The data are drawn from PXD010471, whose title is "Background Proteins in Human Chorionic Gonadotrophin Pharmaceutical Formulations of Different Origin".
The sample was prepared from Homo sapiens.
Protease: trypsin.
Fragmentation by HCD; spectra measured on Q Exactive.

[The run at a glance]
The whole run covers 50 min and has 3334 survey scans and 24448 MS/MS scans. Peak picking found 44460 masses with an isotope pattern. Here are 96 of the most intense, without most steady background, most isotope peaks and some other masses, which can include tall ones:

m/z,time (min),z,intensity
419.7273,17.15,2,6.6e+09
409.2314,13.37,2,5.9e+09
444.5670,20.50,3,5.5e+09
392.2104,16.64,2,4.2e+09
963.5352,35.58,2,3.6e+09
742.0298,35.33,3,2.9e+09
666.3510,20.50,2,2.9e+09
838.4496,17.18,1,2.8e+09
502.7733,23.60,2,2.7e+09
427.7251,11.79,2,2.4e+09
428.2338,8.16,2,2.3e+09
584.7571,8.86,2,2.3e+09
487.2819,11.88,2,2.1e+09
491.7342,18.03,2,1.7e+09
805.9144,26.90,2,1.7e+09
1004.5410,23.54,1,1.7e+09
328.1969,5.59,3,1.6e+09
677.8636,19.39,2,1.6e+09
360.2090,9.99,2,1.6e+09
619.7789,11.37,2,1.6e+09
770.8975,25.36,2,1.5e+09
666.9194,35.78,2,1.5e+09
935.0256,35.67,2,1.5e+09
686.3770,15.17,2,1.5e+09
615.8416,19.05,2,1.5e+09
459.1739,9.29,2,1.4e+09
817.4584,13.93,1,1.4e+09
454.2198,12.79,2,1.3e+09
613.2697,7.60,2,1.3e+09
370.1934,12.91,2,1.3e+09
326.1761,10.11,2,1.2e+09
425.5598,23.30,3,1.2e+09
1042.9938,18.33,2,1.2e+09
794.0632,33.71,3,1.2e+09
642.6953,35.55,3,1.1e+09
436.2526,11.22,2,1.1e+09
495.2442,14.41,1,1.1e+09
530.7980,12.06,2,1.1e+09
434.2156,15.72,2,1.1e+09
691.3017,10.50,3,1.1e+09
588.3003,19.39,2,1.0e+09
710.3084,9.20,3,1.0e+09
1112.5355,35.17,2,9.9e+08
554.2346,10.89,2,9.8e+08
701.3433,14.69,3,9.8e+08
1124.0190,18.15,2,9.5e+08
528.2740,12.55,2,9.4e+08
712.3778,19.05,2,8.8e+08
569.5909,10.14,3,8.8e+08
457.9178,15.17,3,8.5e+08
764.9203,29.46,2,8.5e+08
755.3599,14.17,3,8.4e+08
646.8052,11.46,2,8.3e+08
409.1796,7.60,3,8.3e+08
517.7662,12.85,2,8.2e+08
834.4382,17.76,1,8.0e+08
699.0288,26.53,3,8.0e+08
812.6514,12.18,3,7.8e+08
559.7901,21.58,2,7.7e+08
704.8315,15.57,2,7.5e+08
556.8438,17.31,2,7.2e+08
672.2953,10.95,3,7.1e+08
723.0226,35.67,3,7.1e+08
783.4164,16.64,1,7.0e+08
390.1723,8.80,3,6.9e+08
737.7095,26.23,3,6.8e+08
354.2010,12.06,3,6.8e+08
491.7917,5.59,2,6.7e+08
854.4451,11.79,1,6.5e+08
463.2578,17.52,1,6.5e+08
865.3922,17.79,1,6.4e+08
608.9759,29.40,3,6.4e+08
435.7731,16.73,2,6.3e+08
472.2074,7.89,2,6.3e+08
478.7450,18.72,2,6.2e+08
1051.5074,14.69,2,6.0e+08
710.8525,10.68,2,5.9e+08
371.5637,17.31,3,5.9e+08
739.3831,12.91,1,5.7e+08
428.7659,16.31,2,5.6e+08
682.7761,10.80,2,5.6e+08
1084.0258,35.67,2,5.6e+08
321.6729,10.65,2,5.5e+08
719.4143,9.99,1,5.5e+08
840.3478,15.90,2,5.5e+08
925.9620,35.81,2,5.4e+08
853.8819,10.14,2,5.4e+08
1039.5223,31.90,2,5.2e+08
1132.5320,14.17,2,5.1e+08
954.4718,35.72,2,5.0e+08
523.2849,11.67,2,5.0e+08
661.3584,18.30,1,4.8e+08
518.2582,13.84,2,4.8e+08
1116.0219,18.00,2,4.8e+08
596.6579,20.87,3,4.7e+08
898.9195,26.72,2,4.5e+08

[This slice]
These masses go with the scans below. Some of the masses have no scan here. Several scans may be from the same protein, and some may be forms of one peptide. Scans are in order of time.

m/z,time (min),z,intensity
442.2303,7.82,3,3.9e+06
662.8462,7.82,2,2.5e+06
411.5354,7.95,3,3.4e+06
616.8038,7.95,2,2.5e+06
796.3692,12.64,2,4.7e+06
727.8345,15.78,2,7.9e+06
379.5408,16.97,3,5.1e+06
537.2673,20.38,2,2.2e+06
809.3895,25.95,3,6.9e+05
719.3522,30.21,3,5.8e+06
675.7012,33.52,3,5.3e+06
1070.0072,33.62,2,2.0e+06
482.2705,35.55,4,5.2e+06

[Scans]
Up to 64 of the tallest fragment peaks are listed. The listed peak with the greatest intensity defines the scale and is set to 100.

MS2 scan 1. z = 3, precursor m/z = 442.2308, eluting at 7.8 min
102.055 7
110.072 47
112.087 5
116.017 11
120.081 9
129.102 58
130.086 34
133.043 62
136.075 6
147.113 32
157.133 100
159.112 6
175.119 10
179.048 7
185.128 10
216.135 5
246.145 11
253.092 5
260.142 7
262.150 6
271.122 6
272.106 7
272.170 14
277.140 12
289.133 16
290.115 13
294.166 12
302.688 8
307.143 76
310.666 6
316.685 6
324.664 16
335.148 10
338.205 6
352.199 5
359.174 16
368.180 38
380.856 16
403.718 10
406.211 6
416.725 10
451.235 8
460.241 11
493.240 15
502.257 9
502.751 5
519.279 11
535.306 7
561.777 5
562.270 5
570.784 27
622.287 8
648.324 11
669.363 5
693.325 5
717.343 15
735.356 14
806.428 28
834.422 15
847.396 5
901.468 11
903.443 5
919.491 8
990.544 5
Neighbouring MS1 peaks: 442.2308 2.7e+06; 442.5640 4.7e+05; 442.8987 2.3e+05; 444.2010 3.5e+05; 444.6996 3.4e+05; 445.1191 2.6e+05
Peptide: ALHRGPAESVC[Carbamidomethyl]K (confident, 99%)
From: Interleukin-2 receptor subunit alpha (IL2RA, P01589)
Peaks accounted for:
102.055 7 imm(E)
110.072 47 imm(H)
112.087 5 imm(R-NH3)
116.017 11 ?
120.081 9 ?
129.102 58 y1-H2O
130.086 34 y1-NH3
133.043 62 imm(C(cam))
136.075 6 ?
147.113 32 y1
157.133 100 a2
159.112 6 ?
175.119 10 ?
179.048 7 ?
185.128 10 b2
216.135 5 ?
246.145 11 ?
253.092 5 ?
260.142 7 ?
262.150 6 ?
271.122 6 ?
272.106 7 ?
272.170 14 ?
277.140 12 ?
289.133 16 y2-H2O
290.115 13 y2-NH3
294.166 12 HR internal
302.688 8 ?
307.143 76 y2
310.666 6 ?
316.685 6 b6^2+
324.664 16 ?
335.148 10 ?
338.205 6 ?
352.199 5 b7^2+
359.174 16 ?
368.180 38 ?
380.856 16 y10^3+
403.718 10 ?
406.211 6 y3
416.725 10 b8^2+
451.235 8 b9-H2O^2+
460.241 11 b9^2+
493.240 15 y4
502.257 9 y9^2+
502.751 5 ?
519.279 11 ?
535.306 7 b5
561.777 5 y10-H2O^2+
562.270 5 y10-NH3^2+
570.784 27 y10^2+
622.287 8 y5
648.324 11 ?
669.363 5 ?
693.325 5 y6
717.343 15 ?
735.356 14 ?
806.428 28 ?
834.422 15 ?
847.396 5 y8
901.468 11 b9-H2O
903.443 5 ?
919.491 8 ?
990.544 5 ?

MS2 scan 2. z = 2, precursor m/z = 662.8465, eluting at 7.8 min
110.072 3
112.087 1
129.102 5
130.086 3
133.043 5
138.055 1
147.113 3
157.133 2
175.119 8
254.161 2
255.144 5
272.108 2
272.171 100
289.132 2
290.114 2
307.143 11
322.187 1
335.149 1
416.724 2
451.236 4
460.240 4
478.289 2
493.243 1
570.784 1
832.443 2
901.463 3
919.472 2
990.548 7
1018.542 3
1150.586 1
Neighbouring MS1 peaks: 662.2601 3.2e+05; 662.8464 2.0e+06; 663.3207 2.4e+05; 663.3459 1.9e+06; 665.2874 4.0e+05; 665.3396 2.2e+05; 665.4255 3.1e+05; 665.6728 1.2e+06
Same neutral mass as scan 1, in a different charge state and at about the same time. Shared peaks include that scan's b8^2+, b9^2+, y1, y2, y4 and y10^2+.
Peptide: ALHRGPAESVC[Carbamidomethyl]K (confident, 99%)
From: Interleukin-2 receptor subunit alpha (IL2RA, P01589)
Peaks accounted for:
110.072 3 imm(H)
112.087 1 imm(R-NH3)
129.102 5 y1-H2O
130.086 3 y1-NH3
133.043 5 imm(C(cam))
138.055 1 ?
147.113 3 y1
157.133 2 a2
175.119 8 ?
254.161 2 ?
255.144 5 ?
272.108 2 ?
272.171 100 ?
289.132 2 y2-H2O
290.114 2 y2-NH3
307.143 11 y2
322.187 1 b3
335.149 1 ?
416.724 2 b8^2+
451.236 4 b9-H2O^2+
460.240 4 b9^2+
478.289 2 b4
493.243 1 y4
570.784 1 y10^2+
832.443 2 b8
901.463 3 b9-H2O
919.472 2 b9
990.548 7 a10
1018.542 3 b10
1150.586 1 ?

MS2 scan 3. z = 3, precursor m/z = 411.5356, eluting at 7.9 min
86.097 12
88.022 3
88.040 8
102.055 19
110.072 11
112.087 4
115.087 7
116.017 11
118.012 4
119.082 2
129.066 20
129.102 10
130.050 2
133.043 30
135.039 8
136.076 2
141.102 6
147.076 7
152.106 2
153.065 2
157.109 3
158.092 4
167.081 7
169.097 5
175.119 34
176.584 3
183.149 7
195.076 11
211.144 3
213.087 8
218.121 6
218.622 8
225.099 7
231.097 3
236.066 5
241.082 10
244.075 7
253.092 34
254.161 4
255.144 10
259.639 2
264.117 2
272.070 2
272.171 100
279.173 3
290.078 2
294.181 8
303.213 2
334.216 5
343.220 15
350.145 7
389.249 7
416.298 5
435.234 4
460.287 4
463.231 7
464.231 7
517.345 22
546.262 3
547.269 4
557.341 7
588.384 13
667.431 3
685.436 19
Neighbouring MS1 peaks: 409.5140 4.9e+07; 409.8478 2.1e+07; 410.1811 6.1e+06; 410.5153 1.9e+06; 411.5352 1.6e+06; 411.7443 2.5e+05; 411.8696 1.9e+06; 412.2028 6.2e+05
Peptide: EEEC[Carbamidomethyl]PATLRK (confident, 99%)
From: Zinc-alpha-2-glycoprotein (AZGP1, P25311)
Peaks accounted for:
86.097 12 imm(L/I)
88.022 3 ?
88.040 8 ?
102.055 19 a1
110.072 11 ?
112.087 4 imm(R-NH3)
115.087 7 ?
116.017 11 ?
118.012 4 ?
119.082 2 ?
129.066 20 ?
129.102 10 y1-H2O
130.050 2 ?
133.043 30 imm(C(cam))
135.039 8 ?
136.076 2 ?
141.102 6 ?
147.076 7 ?
152.106 2 ?
153.065 2 ?
157.109 3 ?
158.092 4 ?
167.081 7 ?
169.097 5 ?
175.119 34 ?
176.584 3 ?
183.149 7 ?
195.076 11 ?
211.144 3 ?
213.087 8 ?
218.121 6 ?
218.622 8 ?
225.099 7 ?
231.097 3 a2
236.066 5 ?
241.082 10 b2-H2O
244.075 7 ?
253.092 34 ?
254.161 4 ?
255.144 10 ?
259.639 2 ?
264.117 2 ?
272.070 2 ?
272.171 100 ?
279.173 3 ?
290.078 2 ?
294.181 8 ?
303.213 2 y2
334.216 5 y6-H2O^2+
343.220 15 y6^2+
350.145 7 ?
389.249 7 ?
416.298 5 y3
435.234 4 ?
460.287 4 ?
463.231 7 ?
464.231 7 ?
517.345 22 y4
546.262 3 ?
547.269 4 ?
557.341 7 ?
588.384 13 y5
667.431 3 y6-H2O
685.436 19 y6

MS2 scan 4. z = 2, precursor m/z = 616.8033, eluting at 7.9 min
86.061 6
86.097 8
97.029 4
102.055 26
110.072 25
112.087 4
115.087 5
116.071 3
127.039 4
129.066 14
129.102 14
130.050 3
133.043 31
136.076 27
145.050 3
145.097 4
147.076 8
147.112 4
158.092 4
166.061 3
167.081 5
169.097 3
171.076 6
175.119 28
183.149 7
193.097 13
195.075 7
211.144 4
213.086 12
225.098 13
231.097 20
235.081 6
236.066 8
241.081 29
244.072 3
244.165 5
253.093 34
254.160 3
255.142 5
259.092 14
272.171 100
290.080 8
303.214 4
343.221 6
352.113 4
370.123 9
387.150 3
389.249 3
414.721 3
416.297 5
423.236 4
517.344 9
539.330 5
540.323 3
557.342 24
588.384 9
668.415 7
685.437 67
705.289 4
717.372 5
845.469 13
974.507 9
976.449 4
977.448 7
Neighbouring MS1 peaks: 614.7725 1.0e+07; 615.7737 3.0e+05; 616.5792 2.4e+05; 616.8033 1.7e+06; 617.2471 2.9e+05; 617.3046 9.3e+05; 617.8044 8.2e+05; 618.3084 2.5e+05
The same neutral mass as scan 3, at another charge and at about the same time. Shared peaks include scan 3's y2, y3, y4, y5, y6 and y6^2+.
Peptide: EEEC[Carbamidomethyl]PATLRK (confident, 99%)
From: Zinc-alpha-2-glycoprotein (AZGP1, P25311)
Peaks accounted for:
86.061 6 ?
86.097 8 imm(L/I)
97.029 4 ?
102.055 26 a1
110.072 25 ?
112.087 4 imm(R-NH3)
115.087 5 ?
116.071 3 ?
127.039 4 ?
129.066 14 ?
129.102 14 y1-H2O
130.050 3 ?
133.043 31 imm(C(cam))
136.076 27 ?
145.050 3 ?
145.097 4 ?
147.076 8 ?
147.112 4 y1
158.092 4 ?
166.061 3 ?
167.081 5 ?
169.097 3 ?
171.076 6 ?
175.119 28 ?
183.149 7 ?
193.097 13 ?
195.075 7 ?
211.144 4 ?
213.086 12 ?
225.098 13 ?
231.097 20 a2
235.081 6 ?
236.066 8 ?
241.081 29 b2-H2O
244.072 3 ?
244.165 5 ?
253.093 34 ?
254.160 3 ?
255.142 5 ?
259.092 14 b2
272.171 100 ?
290.080 8 ?
303.214 4 y2
343.221 6 y6^2+
352.113 4 ?
370.123 9 b3-H2O
387.150 3 ?
389.249 3 ?
414.721 3 y7-NH3^2+
416.297 5 y3
423.236 4 y7^2+
517.344 9 y4
539.330 5 PATLR internal
540.323 3 ?
557.342 24 ?
588.384 9 y5
668.415 7 ?
685.437 67 y6
705.289 4 ?
717.372 5 ?
845.469 13 y7
974.507 9 y8
976.449 4 ?
977.448 7 ?

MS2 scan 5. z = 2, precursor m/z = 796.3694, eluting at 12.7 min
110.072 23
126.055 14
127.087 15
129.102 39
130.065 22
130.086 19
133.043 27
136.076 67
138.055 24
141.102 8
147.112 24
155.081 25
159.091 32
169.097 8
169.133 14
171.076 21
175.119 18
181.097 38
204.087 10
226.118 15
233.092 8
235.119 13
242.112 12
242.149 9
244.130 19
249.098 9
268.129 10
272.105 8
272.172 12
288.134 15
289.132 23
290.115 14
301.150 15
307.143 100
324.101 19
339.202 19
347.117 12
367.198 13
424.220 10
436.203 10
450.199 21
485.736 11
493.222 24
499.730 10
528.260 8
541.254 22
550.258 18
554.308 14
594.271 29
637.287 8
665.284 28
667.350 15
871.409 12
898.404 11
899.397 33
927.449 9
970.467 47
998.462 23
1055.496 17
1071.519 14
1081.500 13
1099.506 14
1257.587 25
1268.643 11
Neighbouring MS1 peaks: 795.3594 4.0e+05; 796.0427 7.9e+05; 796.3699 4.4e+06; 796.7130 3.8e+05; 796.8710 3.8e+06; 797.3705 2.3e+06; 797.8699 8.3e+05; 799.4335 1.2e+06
Peptide: YC[Carbamidomethyl]ANRPHVTWC[Carbamidomethyl]K (confident, 99%)
From: B- and T-lymphocyte attenuator (BTLA, Q7Z6A9)
Peaks accounted for:
110.072 23 imm(H)
126.055 14 ?
127.087 15 ?
129.102 39 y1-H2O
130.065 22 ?
130.086 19 y1-NH3
133.043 27 imm(C(cam))
136.076 67 imm(Y)
138.055 24 ?
141.102 8 ?
147.112 24 y1
155.081 25 ?
159.091 32 imm(W)
169.097 8 ?
169.133 14 ?
171.076 21 ?
175.119 18 ?
181.097 38 ?
204.087 10 ?
226.118 15 ?
233.092 8 ?
235.119 13 PH internal
242.112 12 ?
242.149 9 ?
244.130 19 ?
249.098 9 ?
268.129 10 ?
272.105 8 ?
272.172 12 ?
288.134 15 TW internal
289.132 23 y2-H2O
290.115 14 y2-NH3
301.150 15 ?
307.143 100 y2
324.101 19 b2
339.202 19 ?
347.117 12 WC[Carbamidomethyl] internal
367.198 13 ?
424.220 10 ?
436.203 10 ?
450.199 21 b7^2+
485.736 11 ?
493.222 24 y3
499.730 10 b8^2+
528.260 8 ?
541.254 22 b9-H2O^2+
550.258 18 b9^2+
554.308 14 ?
594.271 29 y4
637.287 8 a5
665.284 28 b5
667.350 15 ?
871.409 12 ?
898.404 11 ?
899.397 33 b7
927.449 9 y7
970.467 47 a8
998.462 23 b8
1055.496 17 ?
1071.519 14 a9
1081.500 13 b9-H2O
1099.506 14 b9
1257.587 25 ?
1268.643 11 y10

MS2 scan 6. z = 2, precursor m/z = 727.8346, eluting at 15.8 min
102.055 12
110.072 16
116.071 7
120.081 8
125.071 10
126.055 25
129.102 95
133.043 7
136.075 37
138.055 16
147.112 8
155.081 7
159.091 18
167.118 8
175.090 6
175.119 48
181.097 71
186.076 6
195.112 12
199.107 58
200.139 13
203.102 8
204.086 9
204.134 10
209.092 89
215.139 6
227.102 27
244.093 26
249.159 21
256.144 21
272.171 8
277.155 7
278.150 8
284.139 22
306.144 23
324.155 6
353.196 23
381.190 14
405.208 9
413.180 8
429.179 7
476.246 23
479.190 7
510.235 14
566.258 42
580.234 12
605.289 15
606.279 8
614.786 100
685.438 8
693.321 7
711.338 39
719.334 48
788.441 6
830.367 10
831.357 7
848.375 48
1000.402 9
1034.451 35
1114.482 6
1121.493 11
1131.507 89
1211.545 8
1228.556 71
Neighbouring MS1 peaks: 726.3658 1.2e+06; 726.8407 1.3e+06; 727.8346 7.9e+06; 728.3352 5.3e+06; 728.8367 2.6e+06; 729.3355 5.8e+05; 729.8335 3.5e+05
Peptide: EPPPWENEATER (confident, 99%)
From: Interleukin-2 receptor subunit alpha (IL2RA, P01589)
Peaks accounted for:
102.055 12 a1
110.072 16 ?
116.071 7 ?
120.081 8 ?
125.071 10 ?
126.055 25 ?
129.102 95 ?
133.043 7 ?
136.075 37 ?
138.055 16 ?
147.112 8 ?
155.081 7 ?
159.091 18 imm(W)
167.118 8 PP-CO internal
175.090 6 ?
175.119 48 y1
181.097 71 ?
186.076 6 ?
195.112 12 PP internal
199.107 58 a2
200.139 13 ?
203.102 8 ?
204.086 9 ?
204.134 10 ?
209.092 89 b2-H2O
215.139 6 ?
227.102 27 b2
244.093 26 EN internal
249.159 21 ?
256.144 21 PW-CO internal
272.171 8 ?
277.155 7 ?
278.150 8 ?
284.139 22 PW internal
306.144 23 b3-H2O
324.155 6 b3
353.196 23 ?
381.190 14 PPW internal
405.208 9 y3
413.180 8 PWE internal
429.179 7 ?
476.246 23 y4
479.190 7 ?
510.235 14 PPWE internal
566.258 42 y9^2+
580.234 12 ?
605.289 15 y5
606.279 8 ?
614.786 100 y10^2+
685.438 8 ?
693.321 7 ?
711.338 39 ?
719.334 48 y6
788.441 6 ?
830.367 10 y7-H2O
831.357 7 y7-NH3
848.375 48 y7
1000.402 9 ?
1034.451 35 y8
1114.482 6 y9-NH3
1121.493 11 ?
1131.507 89 y9
1211.545 8 y10-NH3
1228.556 71 y10

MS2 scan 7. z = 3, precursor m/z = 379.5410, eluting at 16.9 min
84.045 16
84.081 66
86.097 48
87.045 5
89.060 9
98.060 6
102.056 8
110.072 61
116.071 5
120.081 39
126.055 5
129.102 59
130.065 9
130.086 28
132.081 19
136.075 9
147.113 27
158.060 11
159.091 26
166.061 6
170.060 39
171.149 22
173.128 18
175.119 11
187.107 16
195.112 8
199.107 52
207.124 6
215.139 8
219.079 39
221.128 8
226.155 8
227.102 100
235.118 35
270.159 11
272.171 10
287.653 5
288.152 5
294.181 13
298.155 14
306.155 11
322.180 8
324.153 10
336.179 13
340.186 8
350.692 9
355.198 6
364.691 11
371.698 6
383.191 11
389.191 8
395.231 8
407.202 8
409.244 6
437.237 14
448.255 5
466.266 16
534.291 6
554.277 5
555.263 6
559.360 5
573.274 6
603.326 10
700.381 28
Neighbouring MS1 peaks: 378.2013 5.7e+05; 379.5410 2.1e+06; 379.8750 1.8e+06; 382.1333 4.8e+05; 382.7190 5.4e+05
Peptide: PPEIPHATFK (confident, 99%)
From: Interleukin-2 receptor subunit alpha (IL2RA, P01589)
Peaks accounted for:
84.045 16 imm(E-H2O)
84.081 66 imm(K-NH3)
86.097 48 imm(L/I)
87.045 5 ?
89.060 9 ?
98.060 6 ?
102.056 8 imm(E)
110.072 61 imm(H)
116.071 5 ?
120.081 39 imm(F)
126.055 5 ?
129.102 59 y1-H2O
130.065 9 ?
130.086 28 y1-NH3
132.081 19 ?
136.075 9 ?
147.113 27 y1
158.060 11 ?
159.091 26 ?
166.061 6 ?
170.060 39 ?
171.149 22 ?
173.128 18 ?
175.119 11 ?
187.107 16 ?
195.112 8 b2
199.107 52 ?
207.124 6 ?
215.139 8 ?
219.079 39 ?
221.128 8 ?
226.155 8 ?
227.102 100 ?
235.118 35 ?
270.159 11 ?
272.171 10 ?
287.653 5 ?
288.152 5 ?
294.181 13 y2
298.155 14 ?
306.155 11 PHA internal
322.180 8 ?
324.153 10 b3
336.179 13 b6^2+
340.186 8 PEI internal
350.692 9 y6^2+
355.198 6 ?
364.691 11 ?
371.698 6 b7^2+
383.191 11 ?
389.191 8 ?
395.231 8 y3
407.202 8 PHAT internal
409.244 6 a4
437.237 14 b4
448.255 5 y4-H2O
466.266 16 y4
534.291 6 b5
554.277 5 ?
555.263 6 ?
559.360 5 ?
573.274 6 ?
603.326 10 y5
700.381 28 y6

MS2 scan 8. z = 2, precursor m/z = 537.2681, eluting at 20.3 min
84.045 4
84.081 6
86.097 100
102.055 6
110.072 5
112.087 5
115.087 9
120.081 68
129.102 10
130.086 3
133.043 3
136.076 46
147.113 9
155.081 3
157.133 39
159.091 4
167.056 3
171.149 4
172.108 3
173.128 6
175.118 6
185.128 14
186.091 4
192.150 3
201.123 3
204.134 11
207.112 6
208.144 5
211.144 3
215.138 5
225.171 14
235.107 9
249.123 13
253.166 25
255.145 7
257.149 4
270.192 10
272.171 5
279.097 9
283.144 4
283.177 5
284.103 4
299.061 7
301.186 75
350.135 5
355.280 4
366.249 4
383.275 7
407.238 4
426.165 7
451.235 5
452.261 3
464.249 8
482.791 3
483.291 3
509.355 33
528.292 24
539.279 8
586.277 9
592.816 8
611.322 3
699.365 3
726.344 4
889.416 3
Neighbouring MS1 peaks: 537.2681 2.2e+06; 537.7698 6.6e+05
Peptide: LAYDFYPGK (confident, 99%)
From: Zinc-alpha-2-glycoprotein (AZGP1, P25311)
Peaks accounted for:
84.045 4 ?
84.081 6 imm(K-NH3)
86.097 100 imm(L/I)
102.055 6 ?
110.072 5 ?
112.087 5 ?
115.087 9 ?
120.081 68 imm(F)
129.102 10 y1-H2O
130.086 3 y1-NH3
133.043 3 ?
136.076 46 imm(Y)
147.113 9 y1
155.081 3 PG internal
157.133 39 a2
159.091 4 ?
167.056 3 ?
171.149 4 ?
172.108 3 ?
173.128 6 ?
175.118 6 ?
185.128 14 b2
186.091 4 ?
192.150 3 ?
201.123 3 ?
204.134 11 y2
207.112 6 AY-CO internal
208.144 5 ?
211.144 3 ?
215.138 5 ?
225.171 14 ?
235.107 9 AY internal
249.123 13 ?
253.166 25 ?
255.145 7 ?
257.149 4 ?
270.192 10 ?
272.171 5 ?
279.097 9 YD internal
283.144 4 ?
283.177 5 y3-H2O
284.103 4 ?
299.061 7 ?
301.186 75 y3
350.135 5 AYD internal
355.280 4 ?
366.249 4 ?
383.275 7 ?
407.238 4 ?
426.165 7 YDF internal
451.235 5 ?
452.261 3 ?
464.249 8 y4
482.791 3 ?
483.291 3 ?
509.355 33 ?
528.292 24 ?
539.279 8 ?
586.277 9 ?
592.816 8 ?
611.322 3 y5
699.365 3 ?
726.344 4 y6
889.416 3 y7

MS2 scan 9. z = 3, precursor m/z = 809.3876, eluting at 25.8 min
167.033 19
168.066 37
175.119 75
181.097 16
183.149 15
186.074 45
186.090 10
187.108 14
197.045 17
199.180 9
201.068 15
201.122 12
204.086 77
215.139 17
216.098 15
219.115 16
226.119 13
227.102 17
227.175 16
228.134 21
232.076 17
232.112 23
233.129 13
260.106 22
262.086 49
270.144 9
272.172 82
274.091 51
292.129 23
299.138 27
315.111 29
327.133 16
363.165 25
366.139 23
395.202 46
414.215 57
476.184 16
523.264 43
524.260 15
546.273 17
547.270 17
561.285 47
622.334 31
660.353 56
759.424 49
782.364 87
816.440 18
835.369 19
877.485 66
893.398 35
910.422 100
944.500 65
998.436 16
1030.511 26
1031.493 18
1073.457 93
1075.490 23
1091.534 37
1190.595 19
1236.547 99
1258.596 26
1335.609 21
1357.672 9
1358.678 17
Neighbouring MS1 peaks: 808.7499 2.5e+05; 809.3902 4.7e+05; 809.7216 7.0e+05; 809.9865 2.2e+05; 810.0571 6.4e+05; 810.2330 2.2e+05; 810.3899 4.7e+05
Peptide: IYHFVVGQM[Oxidation]VYYQC[Carbamidomethyl]VQGYR (confident, 99%)
From: Interleukin-2 receptor subunit alpha (IL2RA, P01589)
Peaks accounted for:
167.033 19 ?
168.066 37 ?
175.119 75 y1
181.097 16 ?
183.149 15 ?
186.074 45 ?
186.090 10 ?
187.108 14 ?
197.045 17 ?
199.180 9 ?
201.068 15 ?
201.122 12 ?
204.086 77 ?
215.139 17 ?
216.098 15 ?
219.115 16 ?
226.119 13 ?
227.102 17 ?
227.175 16 ?
228.134 21 VQ internal
232.076 17 ?
232.112 23 C[Carbamidomethyl]V-CO internal
233.129 13 ?
260.106 22 C[Carbamidomethyl]V internal
262.086 49 ?
270.144 9 ?
272.172 82 ?
274.091 51 ?
292.129 23 YQ internal
299.138 27 YY-CO internal
315.111 29 ?
327.133 16 YY internal
363.165 25 ?
366.139 23 ?
395.202 46 y3
414.215 57 b3
476.184 16 ?
523.264 43 y4
524.260 15 ?
546.273 17 b9^2+
547.270 17 YHFV internal
561.285 47 b4
622.334 31 y5
660.353 56 b5
759.424 49 b6
782.364 87 y6
816.440 18 b7
835.369 19 ?
877.485 66 ?
893.398 35 y7-NH3
910.422 100 y7
944.500 65 b8
998.436 16 ?
1030.511 26 ?
1031.493 18 ?
1073.457 93 ?
1075.490 23 y17^2+
1091.534 37 b9
1190.595 19 b10
1236.547 99 y9
1258.596 26 ?
1335.609 21 y10
1357.672 9 ?
1358.678 17 ?

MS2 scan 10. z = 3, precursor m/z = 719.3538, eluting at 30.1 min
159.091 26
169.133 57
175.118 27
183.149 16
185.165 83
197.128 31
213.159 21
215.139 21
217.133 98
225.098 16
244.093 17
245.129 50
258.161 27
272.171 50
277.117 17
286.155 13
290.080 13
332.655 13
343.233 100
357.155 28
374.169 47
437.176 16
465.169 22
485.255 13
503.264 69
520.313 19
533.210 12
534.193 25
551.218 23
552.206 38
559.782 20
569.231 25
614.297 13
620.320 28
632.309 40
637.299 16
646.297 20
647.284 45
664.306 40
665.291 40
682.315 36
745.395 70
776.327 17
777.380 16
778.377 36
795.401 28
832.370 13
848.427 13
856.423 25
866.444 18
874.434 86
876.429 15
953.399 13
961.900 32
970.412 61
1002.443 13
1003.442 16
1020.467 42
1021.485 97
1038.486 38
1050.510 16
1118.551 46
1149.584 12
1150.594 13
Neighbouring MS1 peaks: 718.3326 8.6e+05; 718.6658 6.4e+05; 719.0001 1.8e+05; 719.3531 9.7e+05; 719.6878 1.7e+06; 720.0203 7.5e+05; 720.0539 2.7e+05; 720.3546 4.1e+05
Peptide: QSEHSILAGDPFELEC[Carbamidomethyl]PVK (confident, 99%)
From: B- and T-lymphocyte attenuator (BTLA, Q7Z6A9)
Peaks accounted for:
159.091 26 ?
169.133 57 PV-CO internal
175.118 27 ?
183.149 16 ?
185.165 83 ?
197.128 31 PV internal
213.159 21 ?
215.139 21 ?
217.133 98 PF-CO internal
225.098 16 HS internal
244.093 17 AGD internal
245.129 50 PF internal
258.161 27 ?
272.171 50 ?
277.117 17 FE internal
286.155 13 ?
290.080 13 EC[Carbamidomethyl] internal
332.655 13 b6-H2O^2+
343.233 100 y3
357.155 28 ?
374.169 47 PFE internal
437.176 16 ?
465.169 22 b4-NH3
485.255 13 y4-H2O
503.264 69 y4
520.313 19 ?
533.210 12 ?
534.193 25 ?
551.218 23 b5-H2O
552.206 38 b5-NH3
559.782 20 y9^2+
569.231 25 b5
614.297 13 y5-H2O
620.320 28 ?
632.309 40 y5
637.299 16 y11-NH3^2+
646.297 20 ?
647.284 45 ?
664.306 40 b6-H2O
665.291 40 b6-NH3
682.315 36 b6
745.395 70 y6
776.327 17 PFELEC[Carbamidomethyl] internal
777.380 16 b7-H2O
778.377 36 b7-NH3
795.401 28 b7
832.370 13 ?
848.427 13 b8-H2O
856.423 25 y7-H2O
866.444 18 b8
874.434 86 y7
876.429 15 ?
953.399 13 ?
961.900 32 ?
970.412 61 ?
1002.443 13 ?
1003.442 16 ?
1020.467 42 b10-H2O
1021.485 97 ?
1038.486 38 b10
1050.510 16 ?
1118.551 46 y9
1149.584 12 ?
1150.594 13 ?

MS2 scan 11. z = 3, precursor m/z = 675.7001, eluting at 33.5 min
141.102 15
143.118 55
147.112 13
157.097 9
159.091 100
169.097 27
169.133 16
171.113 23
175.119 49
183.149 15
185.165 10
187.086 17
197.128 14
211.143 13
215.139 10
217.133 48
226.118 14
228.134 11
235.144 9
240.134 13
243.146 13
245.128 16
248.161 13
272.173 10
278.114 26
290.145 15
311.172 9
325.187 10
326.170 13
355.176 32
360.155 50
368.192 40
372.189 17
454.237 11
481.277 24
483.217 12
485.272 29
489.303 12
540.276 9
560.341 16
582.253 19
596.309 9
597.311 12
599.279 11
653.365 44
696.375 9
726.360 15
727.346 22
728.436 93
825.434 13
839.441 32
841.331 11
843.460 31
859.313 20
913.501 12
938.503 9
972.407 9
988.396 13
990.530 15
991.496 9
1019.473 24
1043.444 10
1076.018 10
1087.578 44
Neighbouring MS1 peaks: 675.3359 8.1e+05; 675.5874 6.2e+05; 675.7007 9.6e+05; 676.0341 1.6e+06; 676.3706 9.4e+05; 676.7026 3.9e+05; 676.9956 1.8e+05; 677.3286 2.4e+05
Peptide: NKEIPAWVPFDPAAQITK (confident, 99%)
From: Zinc-alpha-2-glycoprotein (AZGP1, P25311)
Peaks accounted for:
141.102 15 ?
143.118 55 ?
147.112 13 y1
157.097 9 ?
159.091 100 imm(W)
169.097 27 ?
169.133 16 ?
171.113 23 ?
175.119 49 ?
183.149 15 ?
185.165 10 ?
187.086 17 ?
197.128 14 ?
211.143 13 ?
215.139 10 ?
217.133 48 ?
226.118 14 b2-NH3
228.134 11 ?
235.144 9 ?
240.134 13 PAA internal
243.146 13 b2
245.128 16 ?
248.161 13 y2
272.173 10 ?
278.114 26 ?
290.145 15 ?
311.172 9 ?
325.187 10 ?
326.170 13 ?
355.176 32 PAW internal
360.155 50 PFD internal
368.192 40 PAAQ internal
372.189 17 b3
454.237 11 ?
481.277 24 PAAQI internal
483.217 12 ?
485.272 29 b4
489.303 12 y4
540.276 9 ?
560.341 16 y5
582.253 19 ?
596.309 9 ?
597.311 12 ?
599.279 11 ?
653.365 44 b6
696.375 9 ?
726.360 15 ?
727.346 22 ?
728.436 93 y7
825.434 13 ?
839.441 32 b7
841.331 11 ?
843.460 31 y8
859.313 20 ?
913.501 12 ?
938.503 9 b8
972.407 9 ?
988.396 13 ?
990.530 15 y9
991.496 9 ?
1019.473 24 ?
1043.444 10 ?
1076.018 10 ?
1087.578 44 y10

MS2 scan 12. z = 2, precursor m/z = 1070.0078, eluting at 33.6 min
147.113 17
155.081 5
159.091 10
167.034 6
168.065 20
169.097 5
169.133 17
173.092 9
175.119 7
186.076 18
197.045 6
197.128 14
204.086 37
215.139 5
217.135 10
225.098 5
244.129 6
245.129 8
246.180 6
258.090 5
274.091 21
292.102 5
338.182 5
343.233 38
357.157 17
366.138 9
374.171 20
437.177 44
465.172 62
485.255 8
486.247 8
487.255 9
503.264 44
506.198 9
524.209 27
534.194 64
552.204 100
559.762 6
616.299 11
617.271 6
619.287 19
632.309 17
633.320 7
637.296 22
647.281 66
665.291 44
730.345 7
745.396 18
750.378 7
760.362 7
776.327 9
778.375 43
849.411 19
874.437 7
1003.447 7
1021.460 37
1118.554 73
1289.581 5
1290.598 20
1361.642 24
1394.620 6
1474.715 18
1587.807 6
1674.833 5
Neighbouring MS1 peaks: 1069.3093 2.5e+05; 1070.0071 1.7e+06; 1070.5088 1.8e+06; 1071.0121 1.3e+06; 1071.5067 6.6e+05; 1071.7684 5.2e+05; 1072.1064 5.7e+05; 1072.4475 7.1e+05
Relative to scan 10, this peptide measures about 17.04 Da lighter. Shared peaks include scan 10's y3, y4, y5, y6, y7 and y9. Moved by the same mass: scan 10's b5 to 552.204, b6 to 665.291, b7 to 778.375, b8 to 849.411, b10 to 1021.460.
Peptide: [Gln->pyro-Glu]-QSEHSILAGDPFELEC[Carbamidomethyl]PVK (confident, 99%)
From: B- and T-lymphocyte attenuator (BTLA, Q7Z6A9)
Peaks accounted for:
147.113 17 y1
155.081 5 ?
159.091 10 ?
167.034 6 ?
168.065 20 ?
169.097 5 ?
169.133 17 PV-CO internal
173.092 9 ?
175.119 7 ?
186.076 18 ?
197.045 6 ?
197.128 14 PV internal
204.086 37 ?
215.139 5 ?
217.135 10 PF-CO internal
225.098 5 HS internal
244.129 6 ?
245.129 8 PF internal
246.180 6 y2
258.090 5 C[Carbamidomethyl]P internal
274.091 21 ?
292.102 5 ?
338.182 5 HSI internal
343.233 38 y3
357.157 17 C[Carbamidomethyl]PV internal
366.138 9 ?
374.171 20 PFE internal
437.177 44 a4
465.172 62 b4
485.255 8 y4-H2O
486.247 8 ?
487.255 9 PFEL internal
503.264 44 y4
506.198 9 ?
524.209 27 a5
534.194 64 b5-H2O
552.204 100 b5
559.762 6 b11^2+
616.299 11 PFELE internal
617.271 6 ?
619.287 19 ?
632.309 17 y5
633.320 7 ?
637.296 22 y11-NH3^2+
647.281 66 b6-H2O
665.291 44 b6
730.345 7 ?
745.396 18 y6
750.378 7 a7
760.362 7 b7-H2O
776.327 9 PFELEC[Carbamidomethyl] internal
778.375 43 b7
849.411 19 b8
874.437 7 y7
1003.447 7 b10-H2O
1021.460 37 b10
1118.554 73 y9
1289.581 5 ?
1290.598 20 y11
1361.642 24 y12
1394.620 6 b13
1474.715 18 y13
1587.807 6 y14
1674.833 5 y15

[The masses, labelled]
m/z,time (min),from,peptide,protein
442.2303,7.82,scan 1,ALHRGPAESVC[Carbamidomethyl]K,IL2RA
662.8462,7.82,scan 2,ALHRGPAESVC[Carbamidomethyl]K,IL2RA
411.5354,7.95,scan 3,EEEC[Carbamidomethyl]PATLRK,AZGP1
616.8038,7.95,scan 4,EEEC[Carbamidomethyl]PATLRK,AZGP1
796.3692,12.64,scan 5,YC[Carbamidomethyl]ANRPHVTWC[Carbamidomethyl]K,BTLA
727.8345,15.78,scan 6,EPPPWENEATER,IL2RA
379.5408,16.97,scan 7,PPEIPHATFK,IL2RA
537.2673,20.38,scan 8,LAYDFYPGK,AZGP1
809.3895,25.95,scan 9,IYHFVVGQM[Oxidation]VYYQC[Carbamidomethyl]VQGYR,IL2RA
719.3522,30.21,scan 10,QSEHSILAGDPFELEC[Carbamidomethyl]PVK,BTLA
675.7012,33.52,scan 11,NKEIPAWVPFDPAAQITK,AZGP1
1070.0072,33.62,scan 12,[Gln->pyro-Glu]-QSEHSILAGDPFELEC[Carbamidomethyl]PVK,BTLA
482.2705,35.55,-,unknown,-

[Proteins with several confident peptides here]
- Scans 1, 2, 6, 7 and 9: 4 peptides of Interleukin-2 receptor subunit alpha (IL2RA, P01589). These scans cover residues 28-37 and 127-169 of its 272 residues.
- Scans 3, 4, 8 and 11: 3 peptides of Zinc-alpha-2-glycoprotein (AZGP1, P25311). These scans cover residues 148-165, 183-192 and 226-234 of its 298 residues.
- Scans 5, 10 and 12: 2 peptides of B- and T-lymphocyte attenuator (BTLA, Q7Z6A9). These scans cover residues 43-73 of its 289 residues.